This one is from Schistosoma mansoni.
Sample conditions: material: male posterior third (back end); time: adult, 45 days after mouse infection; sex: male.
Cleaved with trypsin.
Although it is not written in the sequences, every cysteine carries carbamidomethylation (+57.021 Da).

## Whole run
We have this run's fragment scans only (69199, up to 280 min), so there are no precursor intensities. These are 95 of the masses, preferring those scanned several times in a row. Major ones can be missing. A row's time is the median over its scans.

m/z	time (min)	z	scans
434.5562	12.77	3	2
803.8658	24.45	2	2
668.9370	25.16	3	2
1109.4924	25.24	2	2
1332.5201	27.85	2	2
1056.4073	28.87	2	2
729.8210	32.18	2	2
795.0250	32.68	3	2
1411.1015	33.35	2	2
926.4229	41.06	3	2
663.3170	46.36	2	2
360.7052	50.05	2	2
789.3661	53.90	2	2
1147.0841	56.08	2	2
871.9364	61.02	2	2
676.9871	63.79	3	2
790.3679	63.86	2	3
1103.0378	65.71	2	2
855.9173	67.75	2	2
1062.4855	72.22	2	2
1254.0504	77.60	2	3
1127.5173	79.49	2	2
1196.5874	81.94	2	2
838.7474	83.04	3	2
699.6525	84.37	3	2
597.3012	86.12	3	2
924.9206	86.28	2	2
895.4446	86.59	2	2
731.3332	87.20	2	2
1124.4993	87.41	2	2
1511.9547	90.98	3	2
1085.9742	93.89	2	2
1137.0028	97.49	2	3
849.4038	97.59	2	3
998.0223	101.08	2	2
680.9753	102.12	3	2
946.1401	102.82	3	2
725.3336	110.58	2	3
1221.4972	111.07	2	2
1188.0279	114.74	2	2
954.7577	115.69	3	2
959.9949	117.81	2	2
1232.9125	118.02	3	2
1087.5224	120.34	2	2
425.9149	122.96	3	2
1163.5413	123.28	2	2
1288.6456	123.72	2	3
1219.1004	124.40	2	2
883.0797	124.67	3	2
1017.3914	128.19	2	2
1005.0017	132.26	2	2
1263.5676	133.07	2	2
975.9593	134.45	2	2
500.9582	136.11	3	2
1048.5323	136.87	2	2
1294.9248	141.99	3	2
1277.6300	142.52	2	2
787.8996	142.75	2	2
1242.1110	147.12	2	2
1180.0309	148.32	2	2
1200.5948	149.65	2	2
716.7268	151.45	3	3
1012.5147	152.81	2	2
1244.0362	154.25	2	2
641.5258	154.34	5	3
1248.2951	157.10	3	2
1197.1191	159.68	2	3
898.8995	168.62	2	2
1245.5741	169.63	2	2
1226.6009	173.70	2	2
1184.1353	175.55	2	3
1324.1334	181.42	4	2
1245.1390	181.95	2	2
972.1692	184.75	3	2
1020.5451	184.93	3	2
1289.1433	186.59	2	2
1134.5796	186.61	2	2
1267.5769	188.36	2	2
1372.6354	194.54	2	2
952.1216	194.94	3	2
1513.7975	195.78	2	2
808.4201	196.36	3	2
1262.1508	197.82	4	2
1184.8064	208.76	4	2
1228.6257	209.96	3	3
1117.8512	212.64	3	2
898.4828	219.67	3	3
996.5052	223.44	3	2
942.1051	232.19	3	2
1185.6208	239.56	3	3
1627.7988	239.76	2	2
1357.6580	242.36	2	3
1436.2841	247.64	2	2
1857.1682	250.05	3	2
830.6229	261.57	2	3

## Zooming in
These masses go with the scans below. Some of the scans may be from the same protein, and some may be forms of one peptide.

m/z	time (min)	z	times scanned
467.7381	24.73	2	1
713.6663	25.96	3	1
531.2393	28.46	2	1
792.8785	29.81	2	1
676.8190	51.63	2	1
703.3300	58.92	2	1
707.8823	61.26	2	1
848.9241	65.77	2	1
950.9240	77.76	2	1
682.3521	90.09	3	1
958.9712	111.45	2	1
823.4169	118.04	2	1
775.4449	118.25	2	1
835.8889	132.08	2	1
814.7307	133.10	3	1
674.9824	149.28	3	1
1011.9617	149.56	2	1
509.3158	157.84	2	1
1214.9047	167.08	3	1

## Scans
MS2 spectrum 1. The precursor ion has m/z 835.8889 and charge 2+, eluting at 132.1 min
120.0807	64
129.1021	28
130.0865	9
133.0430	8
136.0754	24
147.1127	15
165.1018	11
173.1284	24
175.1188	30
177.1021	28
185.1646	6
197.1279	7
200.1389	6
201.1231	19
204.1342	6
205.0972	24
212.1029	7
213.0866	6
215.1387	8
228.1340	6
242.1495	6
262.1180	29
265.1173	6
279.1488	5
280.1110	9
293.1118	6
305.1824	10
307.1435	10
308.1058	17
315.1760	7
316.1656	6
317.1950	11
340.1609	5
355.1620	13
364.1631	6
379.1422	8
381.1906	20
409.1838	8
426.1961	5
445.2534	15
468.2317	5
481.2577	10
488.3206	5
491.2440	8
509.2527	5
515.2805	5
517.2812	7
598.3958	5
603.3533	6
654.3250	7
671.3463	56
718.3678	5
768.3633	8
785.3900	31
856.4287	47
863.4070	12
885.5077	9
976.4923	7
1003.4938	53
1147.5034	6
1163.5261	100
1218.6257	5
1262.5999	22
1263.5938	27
Suggested sequence: GFGFVCFANPEQAAR, 99%
Protein: Polyadenylate-binding protein (G4VQ61)
Matched peaks:
- y10, 1163.5261
- Imm-F, 120.0807
- y6, 671.3463
- y9, 1003.4938
- y8, 856.4287
- y7, 785.3900
- y1, 175.1188
- b3, 262.1180
- a2, 177.1021
- y11 M+1, 1263.5938
- b2, 205.0972
- y11, 1262.5999
- a4, 381.1906
- internal-CF, 308.1058
- y4, 445.2534
- internal-PEQ, 355.1620
- y3, 317.1950
- internal-CF-28, 280.1110
- b4, 409.1838
- y7-17, 768.3633
- Imm-C(cam), 133.0430
- internal-CFA, 379.1422
- y6-17, 654.3250
- internal-NP, 212.1029
- internal-PEQA, 426.1961

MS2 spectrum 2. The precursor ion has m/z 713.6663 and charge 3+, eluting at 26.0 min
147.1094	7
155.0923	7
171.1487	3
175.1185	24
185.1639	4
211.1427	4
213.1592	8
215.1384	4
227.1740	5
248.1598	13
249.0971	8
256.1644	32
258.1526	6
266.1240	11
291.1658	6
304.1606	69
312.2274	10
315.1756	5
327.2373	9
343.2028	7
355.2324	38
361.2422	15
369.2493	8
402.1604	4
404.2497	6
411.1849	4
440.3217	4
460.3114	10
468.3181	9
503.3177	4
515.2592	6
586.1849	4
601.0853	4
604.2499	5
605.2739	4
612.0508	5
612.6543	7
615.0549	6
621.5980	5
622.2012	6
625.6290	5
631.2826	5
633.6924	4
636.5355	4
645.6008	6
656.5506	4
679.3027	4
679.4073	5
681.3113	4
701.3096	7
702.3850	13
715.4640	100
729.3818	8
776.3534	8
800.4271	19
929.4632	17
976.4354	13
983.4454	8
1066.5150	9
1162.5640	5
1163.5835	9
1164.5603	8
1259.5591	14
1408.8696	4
Suggested sequence: HQLEAQSNTHEATIQEM[Oxidation]R, 60%
Protein: Paramyosin (A0A3Q0KFC9), if the peptide is right
Matched peaks:
- y1, 175.1185
- y7-64, 800.4271
- y8-64, 929.4632
- y8-17, 976.4354
- b2, 266.1240
- b7-18, 776.3534
- b2-17, 249.0971
- y4-64, 515.2592

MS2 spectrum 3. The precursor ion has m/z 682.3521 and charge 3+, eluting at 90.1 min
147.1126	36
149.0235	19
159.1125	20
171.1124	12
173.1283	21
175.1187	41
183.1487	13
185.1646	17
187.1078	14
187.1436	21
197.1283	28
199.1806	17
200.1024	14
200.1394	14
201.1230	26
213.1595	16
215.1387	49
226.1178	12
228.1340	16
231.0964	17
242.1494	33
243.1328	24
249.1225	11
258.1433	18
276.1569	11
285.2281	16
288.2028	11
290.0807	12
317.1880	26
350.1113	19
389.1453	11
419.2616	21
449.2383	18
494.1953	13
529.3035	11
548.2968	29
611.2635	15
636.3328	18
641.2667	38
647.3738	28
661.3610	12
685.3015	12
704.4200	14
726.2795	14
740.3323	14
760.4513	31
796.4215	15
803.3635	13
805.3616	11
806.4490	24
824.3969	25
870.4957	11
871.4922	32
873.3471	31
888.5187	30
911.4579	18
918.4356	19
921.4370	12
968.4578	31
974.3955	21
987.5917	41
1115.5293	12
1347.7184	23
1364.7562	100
Suggested sequence: LQEQGENCVVQLVESGKK, 99%
Protein: Paramyosin (A0A3Q0KFC9)
Matched peaks:
- y9, 987.5917
- y1, 147.1126
- b2, 242.1494
- y8-17, 871.4922
- y7, 760.4513
- y8, 888.5187
- y5, 548.2968
- y6, 647.3738
- y4, 419.2616
- b6, 685.3015
- y8-18, 870.4957

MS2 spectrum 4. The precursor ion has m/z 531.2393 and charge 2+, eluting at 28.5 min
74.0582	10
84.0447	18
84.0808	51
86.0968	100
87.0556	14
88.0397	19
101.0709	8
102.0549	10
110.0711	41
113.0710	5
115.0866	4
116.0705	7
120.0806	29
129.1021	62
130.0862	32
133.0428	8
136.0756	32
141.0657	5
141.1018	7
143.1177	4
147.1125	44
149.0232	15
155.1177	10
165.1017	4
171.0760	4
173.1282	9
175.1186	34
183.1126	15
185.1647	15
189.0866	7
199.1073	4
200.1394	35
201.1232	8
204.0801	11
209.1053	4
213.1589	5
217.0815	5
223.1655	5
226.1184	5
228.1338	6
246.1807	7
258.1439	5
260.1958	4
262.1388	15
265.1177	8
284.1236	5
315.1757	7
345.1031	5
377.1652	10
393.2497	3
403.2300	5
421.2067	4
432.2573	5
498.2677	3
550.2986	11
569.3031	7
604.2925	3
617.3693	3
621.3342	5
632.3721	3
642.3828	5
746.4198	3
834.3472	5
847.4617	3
Suggested sequence: NLDDNIDDK, 99%
Protein: Polyadenylate-binding protein (G4VQ61)
Matched peaks:
- Imm-L/I, 86.0968
- y1-18, 129.1021
- Imm-K-17, 84.0808
- y1, 147.1125
- a2, 200.1394
- y1-17, 130.0862
- Imm-D, 88.0397
- y2, 262.1388
- a1, 87.0556
- y3, 377.1652
- b2, 228.1338
- internal-DDN, 345.1031
- y7, 834.3472
- y5, 604.2925

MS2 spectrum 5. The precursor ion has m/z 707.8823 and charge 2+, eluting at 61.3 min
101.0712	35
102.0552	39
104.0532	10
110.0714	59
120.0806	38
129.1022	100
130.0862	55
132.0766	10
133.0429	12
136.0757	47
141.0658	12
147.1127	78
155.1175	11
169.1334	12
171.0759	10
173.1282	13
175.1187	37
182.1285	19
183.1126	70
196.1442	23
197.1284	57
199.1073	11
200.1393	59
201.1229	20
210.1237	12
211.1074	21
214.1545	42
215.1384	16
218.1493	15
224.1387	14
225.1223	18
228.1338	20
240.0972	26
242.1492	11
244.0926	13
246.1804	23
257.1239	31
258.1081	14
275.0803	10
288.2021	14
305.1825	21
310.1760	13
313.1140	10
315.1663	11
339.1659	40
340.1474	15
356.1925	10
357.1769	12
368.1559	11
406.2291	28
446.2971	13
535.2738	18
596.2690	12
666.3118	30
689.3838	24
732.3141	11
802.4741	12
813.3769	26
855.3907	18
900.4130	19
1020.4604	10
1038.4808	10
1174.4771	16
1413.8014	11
Suggested sequence: QVEQQLNESLVK, 99%
Protein: Paramyosin (A0A3Q0KFC9)
Matched peaks:
- y1-18, 129.1022
- y1, 147.1127
- a2, 200.1393
- y1-17, 130.0862
- b3-18, 339.1659
- Imm-E, 102.0552
- a1, 101.0712
- y6, 689.3838
- y2, 246.1804
- b2-17, 211.1074
- b2, 228.1338
- b3-17, 340.1474
- y4, 446.2971
- b3, 357.1769
- y7, 802.4741
- b2-18, 210.1237
- b5-17, 596.2690
- b9-18, 1038.4808
- internal-QLN, 356.1925

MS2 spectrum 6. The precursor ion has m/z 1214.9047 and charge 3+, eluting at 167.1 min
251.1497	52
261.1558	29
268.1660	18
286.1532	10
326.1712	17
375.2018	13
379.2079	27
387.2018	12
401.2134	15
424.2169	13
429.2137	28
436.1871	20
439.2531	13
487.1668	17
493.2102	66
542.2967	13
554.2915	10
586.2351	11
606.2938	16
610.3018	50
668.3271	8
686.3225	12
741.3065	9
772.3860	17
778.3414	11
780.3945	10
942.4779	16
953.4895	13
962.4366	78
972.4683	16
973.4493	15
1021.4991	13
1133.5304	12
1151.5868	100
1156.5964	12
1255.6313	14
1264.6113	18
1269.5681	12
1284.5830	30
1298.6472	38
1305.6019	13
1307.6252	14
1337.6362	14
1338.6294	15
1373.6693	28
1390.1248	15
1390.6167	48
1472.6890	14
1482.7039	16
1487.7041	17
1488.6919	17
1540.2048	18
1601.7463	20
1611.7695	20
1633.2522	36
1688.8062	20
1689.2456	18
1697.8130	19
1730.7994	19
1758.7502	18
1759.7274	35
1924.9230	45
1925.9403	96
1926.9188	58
Suggested sequence: unidentified

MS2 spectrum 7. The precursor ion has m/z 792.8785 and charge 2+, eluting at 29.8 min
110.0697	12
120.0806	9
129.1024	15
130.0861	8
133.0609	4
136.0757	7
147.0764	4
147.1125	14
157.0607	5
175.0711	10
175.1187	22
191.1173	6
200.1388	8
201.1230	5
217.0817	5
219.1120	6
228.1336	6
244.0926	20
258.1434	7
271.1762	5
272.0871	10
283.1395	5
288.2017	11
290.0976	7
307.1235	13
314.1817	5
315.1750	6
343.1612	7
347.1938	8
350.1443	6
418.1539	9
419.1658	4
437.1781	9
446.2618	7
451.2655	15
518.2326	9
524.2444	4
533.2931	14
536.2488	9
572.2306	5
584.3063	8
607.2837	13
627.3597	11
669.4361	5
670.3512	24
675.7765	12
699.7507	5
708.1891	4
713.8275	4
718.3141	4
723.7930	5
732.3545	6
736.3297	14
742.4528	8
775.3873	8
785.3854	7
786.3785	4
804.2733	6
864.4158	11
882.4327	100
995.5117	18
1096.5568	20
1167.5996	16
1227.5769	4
Suggested sequence: SSDQATLPDHSVAEK, 99%
Protein: Paramyosin (A0A3Q0KFC9)
Matched peaks:
- y8, 882.4327
- y6, 670.3512
- y10, 1096.5568
- internal-DQ, 244.0926
- y9, 995.5117
- y11, 1167.5996
- y1-18, 129.1024
- y5, 533.2931
- y1, 147.1125
- internal-PDHSVA, 607.2837
- Imm-H, 110.0697
- y8-18, 864.4158
- b2, 175.0711
- b3-18, 272.0871
- internal-PDHS, 437.1781
- b4, 418.1539
- internal-PDHSV, 536.2488
- y1-17, 130.0861
- y3, 347.1938
- y11^2, 584.3063
- b3, 290.0976
- y4, 446.2618
- y2-18, 258.1434
- y7, 785.3854
- internal-PDH, 350.1443
- b6-18, 572.2306
- b2-18, 157.0607
- a2, 147.0764

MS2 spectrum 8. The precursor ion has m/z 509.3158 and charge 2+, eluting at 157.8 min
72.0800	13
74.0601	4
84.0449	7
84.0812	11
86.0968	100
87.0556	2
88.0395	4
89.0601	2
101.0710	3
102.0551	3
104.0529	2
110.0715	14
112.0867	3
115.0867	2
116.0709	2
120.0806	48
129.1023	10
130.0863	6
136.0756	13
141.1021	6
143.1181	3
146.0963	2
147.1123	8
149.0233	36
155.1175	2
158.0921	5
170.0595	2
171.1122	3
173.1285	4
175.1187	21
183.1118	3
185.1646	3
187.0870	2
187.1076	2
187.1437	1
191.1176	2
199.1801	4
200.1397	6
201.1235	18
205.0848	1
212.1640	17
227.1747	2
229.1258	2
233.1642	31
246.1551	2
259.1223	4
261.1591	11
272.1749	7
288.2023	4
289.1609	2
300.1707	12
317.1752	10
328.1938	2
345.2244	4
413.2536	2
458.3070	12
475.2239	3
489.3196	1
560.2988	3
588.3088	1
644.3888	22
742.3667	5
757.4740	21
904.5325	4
Suggested sequence: LFLWLVAR, 99%
Protein: Paramyosin (A0A3Q0KFC9)
Matched peaks:
- Imm-L/I, 86.0968
- Imm-F, 120.0806
- a2, 233.1642
- y5, 644.3888
- y6, 757.4740
- y1, 175.1187
- Imm-V, 72.0800
- y4, 458.3070
- internal-LW, 300.1707
- b2, 261.1591
- internal-LW-28, 272.1749
- y1-17, 158.0921
- y7, 904.5325
- y3, 345.2244
- Imm-R-17, 112.0867
- internal-VA, 171.1122
- internal-VA-28, 143.1181
- internal-LWL, 413.2536
- y3-17, 328.1938
- y2, 246.1551
- y2-17, 229.1258

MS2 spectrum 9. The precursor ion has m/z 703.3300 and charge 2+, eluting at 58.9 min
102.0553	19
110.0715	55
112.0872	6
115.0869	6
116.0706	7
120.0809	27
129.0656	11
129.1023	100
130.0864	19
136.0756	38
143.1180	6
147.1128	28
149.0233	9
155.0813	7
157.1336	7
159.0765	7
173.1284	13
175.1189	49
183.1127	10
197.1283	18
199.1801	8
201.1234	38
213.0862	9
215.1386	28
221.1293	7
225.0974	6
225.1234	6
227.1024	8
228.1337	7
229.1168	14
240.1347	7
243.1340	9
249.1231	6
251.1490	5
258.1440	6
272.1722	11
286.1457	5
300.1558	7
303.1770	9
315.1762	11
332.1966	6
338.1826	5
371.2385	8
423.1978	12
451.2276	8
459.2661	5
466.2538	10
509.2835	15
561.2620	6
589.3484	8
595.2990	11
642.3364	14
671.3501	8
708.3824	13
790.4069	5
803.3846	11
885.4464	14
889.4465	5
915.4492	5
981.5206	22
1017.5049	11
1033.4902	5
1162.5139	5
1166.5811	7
Suggested sequence: ELETELEEEQR selected as M+1, 85%
Protein: Paramyosin (A0A3Q0KFC9)
Matched peaks:
- y1, 175.1189
- a2, 215.1386
- a1, 102.0553
- y6, 803.3846
- b2, 243.1340
- y2, 303.1770
- Imm-R-17, 112.0872
- y4, 561.2620
- b2-18, 225.1234
- y9, 1162.5139

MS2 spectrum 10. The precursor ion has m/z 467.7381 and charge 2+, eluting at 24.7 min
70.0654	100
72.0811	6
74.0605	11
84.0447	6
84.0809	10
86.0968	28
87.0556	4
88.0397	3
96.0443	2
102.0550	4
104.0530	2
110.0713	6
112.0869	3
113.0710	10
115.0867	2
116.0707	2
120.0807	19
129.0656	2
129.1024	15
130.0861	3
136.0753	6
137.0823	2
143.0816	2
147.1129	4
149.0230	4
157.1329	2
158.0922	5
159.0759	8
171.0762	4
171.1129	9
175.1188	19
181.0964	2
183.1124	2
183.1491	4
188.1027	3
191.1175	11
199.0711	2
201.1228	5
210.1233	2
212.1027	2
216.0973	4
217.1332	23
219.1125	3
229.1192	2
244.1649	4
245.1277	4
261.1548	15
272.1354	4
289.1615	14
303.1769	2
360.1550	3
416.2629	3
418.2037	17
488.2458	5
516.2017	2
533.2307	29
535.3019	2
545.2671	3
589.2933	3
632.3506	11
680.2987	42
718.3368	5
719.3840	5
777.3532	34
Suggested sequence: NTSPNFVR, 55%
Protein: Paramyosin (A0A3Q0KFC9), if the peptide is right
Matched peaks:
- Imm-P, 70.0654
- y1, 175.1188
- Imm-F, 120.0807
- y5, 632.3506
- Imm-T, 74.0605
- Imm-V, 72.0811
- y6, 719.3840
- y1-17, 158.0922
- b2, 216.0973
- a1, 87.0556
- Imm-R-17, 112.0869
- a2, 188.1027
- b2-17, 199.0711
- y4, 535.3019
Likely also present: GTPFDENR, charge 2, m/z 468.21; its peaks: b2 159.0759, y2 289.1615, y3 418.2037, y4 533.2307, y5 680.2987, y6 777.3532

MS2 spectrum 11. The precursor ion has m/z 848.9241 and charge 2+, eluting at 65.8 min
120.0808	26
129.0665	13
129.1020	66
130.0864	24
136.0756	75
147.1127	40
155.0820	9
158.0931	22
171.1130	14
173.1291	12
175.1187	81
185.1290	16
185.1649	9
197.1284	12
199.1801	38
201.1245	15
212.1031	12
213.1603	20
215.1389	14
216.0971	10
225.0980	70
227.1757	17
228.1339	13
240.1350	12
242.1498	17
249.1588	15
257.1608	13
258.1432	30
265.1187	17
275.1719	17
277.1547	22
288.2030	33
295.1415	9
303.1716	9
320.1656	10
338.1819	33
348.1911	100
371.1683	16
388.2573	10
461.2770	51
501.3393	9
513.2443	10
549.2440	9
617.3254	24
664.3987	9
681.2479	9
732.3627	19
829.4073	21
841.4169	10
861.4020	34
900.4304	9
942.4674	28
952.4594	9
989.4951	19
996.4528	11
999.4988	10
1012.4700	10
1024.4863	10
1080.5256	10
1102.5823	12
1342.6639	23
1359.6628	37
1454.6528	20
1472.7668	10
Suggested sequence: SHIQELKEDLEAER, 99%
Protein: Paramyosin (A0A3Q0KFC9)
Matched peaks:
- y1, 175.1187
- b2, 225.0980
- y11, 1359.6628
- y7, 861.4020
- b3, 338.1819
- y5, 617.3254
- y11-17, 1342.6639
- y1-17, 158.0931
- y6, 732.3627
- y8, 989.4951
- y9, 1102.5823
- b9, 1080.5256
- b3-18, 320.1656
- y12, 1472.7668

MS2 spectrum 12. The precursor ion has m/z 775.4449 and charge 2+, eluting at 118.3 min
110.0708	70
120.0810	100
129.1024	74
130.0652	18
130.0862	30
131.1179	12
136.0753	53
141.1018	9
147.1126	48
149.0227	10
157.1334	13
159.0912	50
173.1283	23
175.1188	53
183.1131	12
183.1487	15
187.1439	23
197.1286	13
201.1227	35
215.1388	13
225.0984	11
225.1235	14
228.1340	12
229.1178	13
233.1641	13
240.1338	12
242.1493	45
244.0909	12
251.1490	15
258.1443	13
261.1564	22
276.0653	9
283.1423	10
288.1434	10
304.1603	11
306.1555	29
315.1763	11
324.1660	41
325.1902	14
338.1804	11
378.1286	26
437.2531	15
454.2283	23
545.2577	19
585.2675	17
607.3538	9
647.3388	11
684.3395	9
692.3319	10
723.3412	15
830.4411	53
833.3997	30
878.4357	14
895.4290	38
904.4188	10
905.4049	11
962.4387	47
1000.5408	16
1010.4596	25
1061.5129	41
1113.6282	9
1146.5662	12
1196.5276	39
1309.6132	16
Suggested sequence: VSHLLGIPLNEMVK, 90%
Protein: Paramyosin (A0A3Q0KFC9)
Matched peaks:
- y1-18, 129.1024
- Imm-H, 110.0708
- y7, 830.4411
- y1, 147.1126
- b3, 324.1660
- y1-17, 130.0862
- b3-18, 306.1555
- internal-PLNE, 454.2283
- internal-PLNEM, 585.2675
- y9, 1000.5408
- b4, 437.2531
- internal-SHL, 338.1804
- internal-PLNEMV, 684.3395
- y10, 1113.6282
- b6, 607.3538
Likely also present: DDFLVEGETLEER, charge 2, m/z 776.36; its peaks: y1 175.1188, y2 304.1603, b3 378.1286, y7 833.3997, y8 962.4387, y9 1061.5129

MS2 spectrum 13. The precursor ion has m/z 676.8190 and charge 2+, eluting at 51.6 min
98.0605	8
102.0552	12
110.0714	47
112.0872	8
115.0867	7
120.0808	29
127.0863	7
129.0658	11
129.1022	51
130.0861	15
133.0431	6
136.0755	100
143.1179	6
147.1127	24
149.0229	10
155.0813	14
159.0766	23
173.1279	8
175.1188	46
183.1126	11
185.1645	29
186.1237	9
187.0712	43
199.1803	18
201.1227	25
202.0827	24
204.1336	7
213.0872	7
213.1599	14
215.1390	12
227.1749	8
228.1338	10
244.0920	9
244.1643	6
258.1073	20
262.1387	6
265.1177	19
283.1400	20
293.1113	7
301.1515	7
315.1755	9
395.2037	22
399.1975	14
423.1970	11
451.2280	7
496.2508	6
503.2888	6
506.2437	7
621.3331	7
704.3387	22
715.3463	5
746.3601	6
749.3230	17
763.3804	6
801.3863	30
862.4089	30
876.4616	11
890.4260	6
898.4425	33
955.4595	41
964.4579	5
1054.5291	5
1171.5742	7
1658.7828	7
Suggested sequence: YESNLNELQDK, 99%
Protein: Paramyosin (A0A3Q0KFC9)
Matched peaks:
- Imm-Y, 136.0755
- y1-18, 129.1022
- y1, 147.1127
- a2, 265.1177
- y1-17, 130.0861
- Imm-E, 102.0552
- y10-18, 1171.5742
- b2, 293.1113
- y6, 746.3601
- y2, 262.1387
- y4, 503.2888

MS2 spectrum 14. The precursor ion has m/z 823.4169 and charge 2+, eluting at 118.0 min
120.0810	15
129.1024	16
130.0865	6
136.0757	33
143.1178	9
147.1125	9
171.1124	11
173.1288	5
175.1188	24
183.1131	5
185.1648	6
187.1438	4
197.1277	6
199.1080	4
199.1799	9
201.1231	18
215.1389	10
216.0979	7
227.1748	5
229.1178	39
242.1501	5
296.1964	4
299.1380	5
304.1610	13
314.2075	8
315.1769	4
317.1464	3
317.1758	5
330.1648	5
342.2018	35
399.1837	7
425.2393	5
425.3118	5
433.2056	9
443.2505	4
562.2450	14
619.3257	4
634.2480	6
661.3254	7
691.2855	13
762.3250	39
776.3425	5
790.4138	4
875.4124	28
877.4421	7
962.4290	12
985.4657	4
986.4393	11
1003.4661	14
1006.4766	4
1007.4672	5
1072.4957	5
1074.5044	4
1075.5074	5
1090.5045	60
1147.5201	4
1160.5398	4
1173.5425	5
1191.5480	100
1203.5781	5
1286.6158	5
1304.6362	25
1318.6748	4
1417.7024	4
Suggested sequence: IDLLTSQLAEEEER, 99%
Protein: Paramyosin (A0A3Q0KFC9)
Matched peaks:
- y10, 1191.5480
- y9, 1090.5045
- b2, 229.1178
- y6, 762.3250
- b3, 342.2018
- y7, 875.4124
- y11, 1304.6362
- y1, 175.1188
- a2, 201.1231
- y8, 1003.4661
- y4, 562.2450
- y5, 691.2855
- y2, 304.1610
- y8-17, 986.4393
- internal-LT, 215.1389
- y3, 433.2056
- internal-LL-28, 199.1799
- a3, 314.2075
- internal-SQ, 216.0979
- internal-LT-18, 197.1277
- y11-18, 1286.6158
- y10-18, 1173.5425
- y9-18, 1072.4957
- internal-LL, 227.1748
- internal-QL, 242.1501
- internal-LT-28, 187.1438
- internal-DLLT, 443.2505
- y8-18, 985.4657
- y12, 1417.7024
- internal-TSQ, 317.1464

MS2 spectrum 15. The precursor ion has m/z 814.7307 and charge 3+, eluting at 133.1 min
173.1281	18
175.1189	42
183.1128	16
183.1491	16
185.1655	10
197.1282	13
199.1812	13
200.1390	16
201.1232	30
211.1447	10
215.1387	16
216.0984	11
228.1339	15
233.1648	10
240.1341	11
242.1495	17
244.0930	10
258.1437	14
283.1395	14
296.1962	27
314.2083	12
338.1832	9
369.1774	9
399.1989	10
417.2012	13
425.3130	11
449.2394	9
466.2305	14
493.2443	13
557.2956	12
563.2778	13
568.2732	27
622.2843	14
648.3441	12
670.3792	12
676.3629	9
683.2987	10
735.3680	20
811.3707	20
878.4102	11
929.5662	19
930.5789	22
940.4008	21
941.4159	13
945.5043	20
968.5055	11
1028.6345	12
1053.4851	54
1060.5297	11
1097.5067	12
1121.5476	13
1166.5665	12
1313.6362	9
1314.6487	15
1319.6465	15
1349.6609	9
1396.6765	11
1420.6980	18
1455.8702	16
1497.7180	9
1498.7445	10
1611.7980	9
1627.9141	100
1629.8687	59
Suggested sequence: LQQLFNHTM[Oxidation]FILEQDEYTR, 98%
Protein: Paramyosin (A0A3Q0KFC9)
Matched peaks:
- y8, 1053.4851
- y1, 175.1189
- y4, 568.2732
- y7, 940.4008
- b2, 242.1495
- y9, 1166.5665
- y11-64, 1396.6765
- y5, 683.2987
- y10, 1313.6362
- y12-64, 1497.7180

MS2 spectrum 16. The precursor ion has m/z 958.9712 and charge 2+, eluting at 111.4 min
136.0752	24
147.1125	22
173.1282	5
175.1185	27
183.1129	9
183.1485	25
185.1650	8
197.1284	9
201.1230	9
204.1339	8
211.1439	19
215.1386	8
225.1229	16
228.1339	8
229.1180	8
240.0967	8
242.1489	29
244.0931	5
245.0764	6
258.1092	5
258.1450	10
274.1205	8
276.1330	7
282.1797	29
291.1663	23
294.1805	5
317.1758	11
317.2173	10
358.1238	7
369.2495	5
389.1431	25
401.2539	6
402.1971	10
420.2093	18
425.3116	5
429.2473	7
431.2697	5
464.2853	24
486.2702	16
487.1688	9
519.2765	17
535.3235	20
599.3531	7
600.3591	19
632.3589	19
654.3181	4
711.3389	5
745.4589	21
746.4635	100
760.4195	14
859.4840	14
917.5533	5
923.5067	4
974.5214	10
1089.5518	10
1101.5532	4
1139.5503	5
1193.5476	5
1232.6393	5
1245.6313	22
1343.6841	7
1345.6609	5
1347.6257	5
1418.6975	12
Against scan 3, the neutral mass is about 128.11 Da lighter. Recurring here: that scan's b2 and y1. Moved by the same mass: scan 3's y6 to 519.2765 (y5 here), y7 to 632.3589 (y6 here), y8 to 760.4195 (y7 here), y9 to 859.4840 (y8 here).
Suggested sequence: LQEQGENCVVQLVESGK, 99%
Protein: Paramyosin (A0A3Q0KFC9)
Matched peaks:
- b2, 242.1489
- y3, 291.1663
- y1, 147.1125
- y6, 632.3589
- y4, 420.2093
- y5, 519.2765
- b2-17, 225.1229
- y8, 859.4840
- y7, 760.4195
- y13, 1418.6975
- y4-18, 402.1971
- y2, 204.1339
- y11, 1232.6393
- y10-17, 1101.5532

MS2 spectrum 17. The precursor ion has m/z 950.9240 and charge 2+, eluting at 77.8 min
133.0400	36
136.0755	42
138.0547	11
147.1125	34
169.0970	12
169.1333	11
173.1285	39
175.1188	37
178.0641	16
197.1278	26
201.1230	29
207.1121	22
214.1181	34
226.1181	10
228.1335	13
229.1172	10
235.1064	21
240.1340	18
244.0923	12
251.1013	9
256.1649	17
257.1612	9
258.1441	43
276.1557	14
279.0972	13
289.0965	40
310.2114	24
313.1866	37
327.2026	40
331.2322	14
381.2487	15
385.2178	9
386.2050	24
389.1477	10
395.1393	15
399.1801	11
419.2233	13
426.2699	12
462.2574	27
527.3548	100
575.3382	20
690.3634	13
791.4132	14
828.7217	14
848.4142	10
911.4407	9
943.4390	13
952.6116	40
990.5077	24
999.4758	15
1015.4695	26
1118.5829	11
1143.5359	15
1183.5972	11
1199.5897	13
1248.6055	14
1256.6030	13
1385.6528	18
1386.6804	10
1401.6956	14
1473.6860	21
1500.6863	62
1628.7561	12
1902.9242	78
Suggested sequence: AYCQMEQAQTDLSVEK, 99%
Protein: Paramyosin (A0A3Q0KFC9)
Matched peaks:
- y2-18, 258.1441
- Imm-Y, 136.0755
- y1, 147.1125
- y4, 462.2574
- y9, 990.5077
- a2, 207.1121
- b2, 235.1064
- y5, 575.3382
- b3, 395.1393
- y2, 276.1557
- y7, 791.4132
- y6, 690.3634
- y10, 1118.5829
- internal-QME, 389.1477

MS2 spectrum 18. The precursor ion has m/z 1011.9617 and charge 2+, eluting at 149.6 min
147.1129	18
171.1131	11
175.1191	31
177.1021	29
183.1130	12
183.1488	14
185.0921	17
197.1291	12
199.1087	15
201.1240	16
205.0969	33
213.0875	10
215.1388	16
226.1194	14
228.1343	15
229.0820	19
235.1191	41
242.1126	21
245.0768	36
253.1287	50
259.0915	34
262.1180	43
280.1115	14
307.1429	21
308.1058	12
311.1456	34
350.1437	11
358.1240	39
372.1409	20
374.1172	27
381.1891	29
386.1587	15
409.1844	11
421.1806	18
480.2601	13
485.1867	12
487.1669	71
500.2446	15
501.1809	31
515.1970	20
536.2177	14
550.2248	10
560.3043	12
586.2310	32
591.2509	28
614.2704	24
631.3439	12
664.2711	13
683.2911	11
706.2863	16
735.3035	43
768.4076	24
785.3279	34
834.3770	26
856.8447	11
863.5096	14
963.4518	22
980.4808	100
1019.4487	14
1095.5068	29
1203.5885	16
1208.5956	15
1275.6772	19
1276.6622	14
Suggested sequence: GFGFVCFLDPDHAENAVK, 90%
Protein: Polyadenylate-binding protein (G4VQ61)
Matched peaks:
- y9, 980.4808
- b3, 262.1180
- b2, 205.0969
- a4, 381.1891
- y10, 1095.5068
- a2, 177.1021
- y7, 768.4076
- y9-17, 963.4518
- y1, 147.1129
- internal-PDHA, 421.1806
- y11, 1208.5956
- internal-CFLD, 536.2177
- internal-PDHAEN, 664.2711
- y5, 560.3043
- y6, 631.3439
- b4, 409.1844
- internal-PDH, 350.1437
- internal-PDHAE, 550.2248

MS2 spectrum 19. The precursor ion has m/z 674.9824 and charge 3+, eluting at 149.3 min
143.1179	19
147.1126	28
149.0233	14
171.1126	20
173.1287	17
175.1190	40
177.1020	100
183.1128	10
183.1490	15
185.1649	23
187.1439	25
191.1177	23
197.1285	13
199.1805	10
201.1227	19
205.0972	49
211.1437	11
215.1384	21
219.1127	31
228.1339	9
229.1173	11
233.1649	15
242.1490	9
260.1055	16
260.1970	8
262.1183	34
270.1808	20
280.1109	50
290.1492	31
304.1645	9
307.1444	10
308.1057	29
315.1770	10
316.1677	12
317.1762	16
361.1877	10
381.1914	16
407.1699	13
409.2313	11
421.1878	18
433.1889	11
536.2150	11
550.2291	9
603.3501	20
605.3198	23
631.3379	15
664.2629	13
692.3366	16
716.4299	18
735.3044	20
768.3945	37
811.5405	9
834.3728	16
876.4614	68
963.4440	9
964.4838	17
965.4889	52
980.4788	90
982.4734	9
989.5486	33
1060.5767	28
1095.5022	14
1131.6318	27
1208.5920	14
The same neutral mass as scan 18, at another charge and at about the same time. Shared peaks include scan 18's b2, b3, y1, y6, y7, y9, y10 and y11.
Suggested sequence: GFGFVCFLDPDHAENAVK, 90%
Protein: Polyadenylate-binding protein (G4VQ61)
Matched peaks:
- a2, 177.1020
- y9, 980.4788
- b2, 205.0972
- y7, 768.3945
- b3, 262.1183
- y1, 147.1126
- internal-CFL, 421.1878
- y6, 631.3379
- y10, 1095.5022
- y11, 1208.5920
- internal-PDHAEN, 664.2629
- internal-CFLD, 536.2150
- y9-17, 963.4440
- internal-GFV, 304.1645
- internal-PDHAE, 550.2291

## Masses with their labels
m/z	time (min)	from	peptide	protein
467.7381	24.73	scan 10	NTSPNFVR (uncertain)	Paramyosin (A0A3Q0KFC9), if the peptide is right
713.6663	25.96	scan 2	HQLEAQSNTHEATIQEM[Oxidation]R (uncertain)	Paramyosin (A0A3Q0KFC9), if the peptide is right
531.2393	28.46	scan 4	NLDDNIDDK	Polyadenylate-binding protein (G4VQ61)
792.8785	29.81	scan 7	SSDQATLPDHSVAEK	Paramyosin (A0A3Q0KFC9)
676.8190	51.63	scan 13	YESNLNELQDK	Paramyosin (A0A3Q0KFC9)
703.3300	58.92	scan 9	ELETELEEEQR selected as M+1	Paramyosin (A0A3Q0KFC9)
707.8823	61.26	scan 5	QVEQQLNESLVK	Paramyosin (A0A3Q0KFC9)
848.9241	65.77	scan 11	SHIQELKEDLEAER	Paramyosin (A0A3Q0KFC9)
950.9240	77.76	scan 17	AYCQMEQAQTDLSVEK	Paramyosin (A0A3Q0KFC9)
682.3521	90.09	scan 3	LQEQGENCVVQLVESGKK	Paramyosin (A0A3Q0KFC9)
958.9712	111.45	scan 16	LQEQGENCVVQLVESGK	Paramyosin (A0A3Q0KFC9)
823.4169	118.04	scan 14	IDLLTSQLAEEEER	Paramyosin (A0A3Q0KFC9)
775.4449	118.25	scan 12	VSHLLGIPLNEMVK	Paramyosin (A0A3Q0KFC9)
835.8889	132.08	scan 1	GFGFVCFANPEQAAR	Polyadenylate-binding protein (G4VQ61)
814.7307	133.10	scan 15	LQQLFNHTM[Oxidation]FILEQDEYTR	Paramyosin (A0A3Q0KFC9)
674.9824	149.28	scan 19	GFGFVCFLDPDHAENAVK	Polyadenylate-binding protein (G4VQ61)
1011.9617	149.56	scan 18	GFGFVCFLDPDHAENAVK	Polyadenylate-binding protein (G4VQ61)
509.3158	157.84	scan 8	LFLWLVAR	Paramyosin (A0A3Q0KFC9)
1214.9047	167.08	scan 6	no label	-

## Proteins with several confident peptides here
- Scans 1, 4, 18 and 19: 3 peptides of Polyadenylate-binding protein (G4VQ61). These scans cover residues 233-250, 302-310 and 337-351 of its 726 residues.
- Scans 3, 5, 7, 8, 9, 11, 12, 13, 14, 15, 16 and 17: 12 peptides of Paramyosin (A0A3Q0KFC9). These scans cover residues 50-67, 377-405, 443-450, 494-512, 1013-1026, 1037-1047, 1123-1136, 1261-1272, 1605-1615 and 1767-1782 of its 1994 residues. Scans 2 and 10 may belong here too.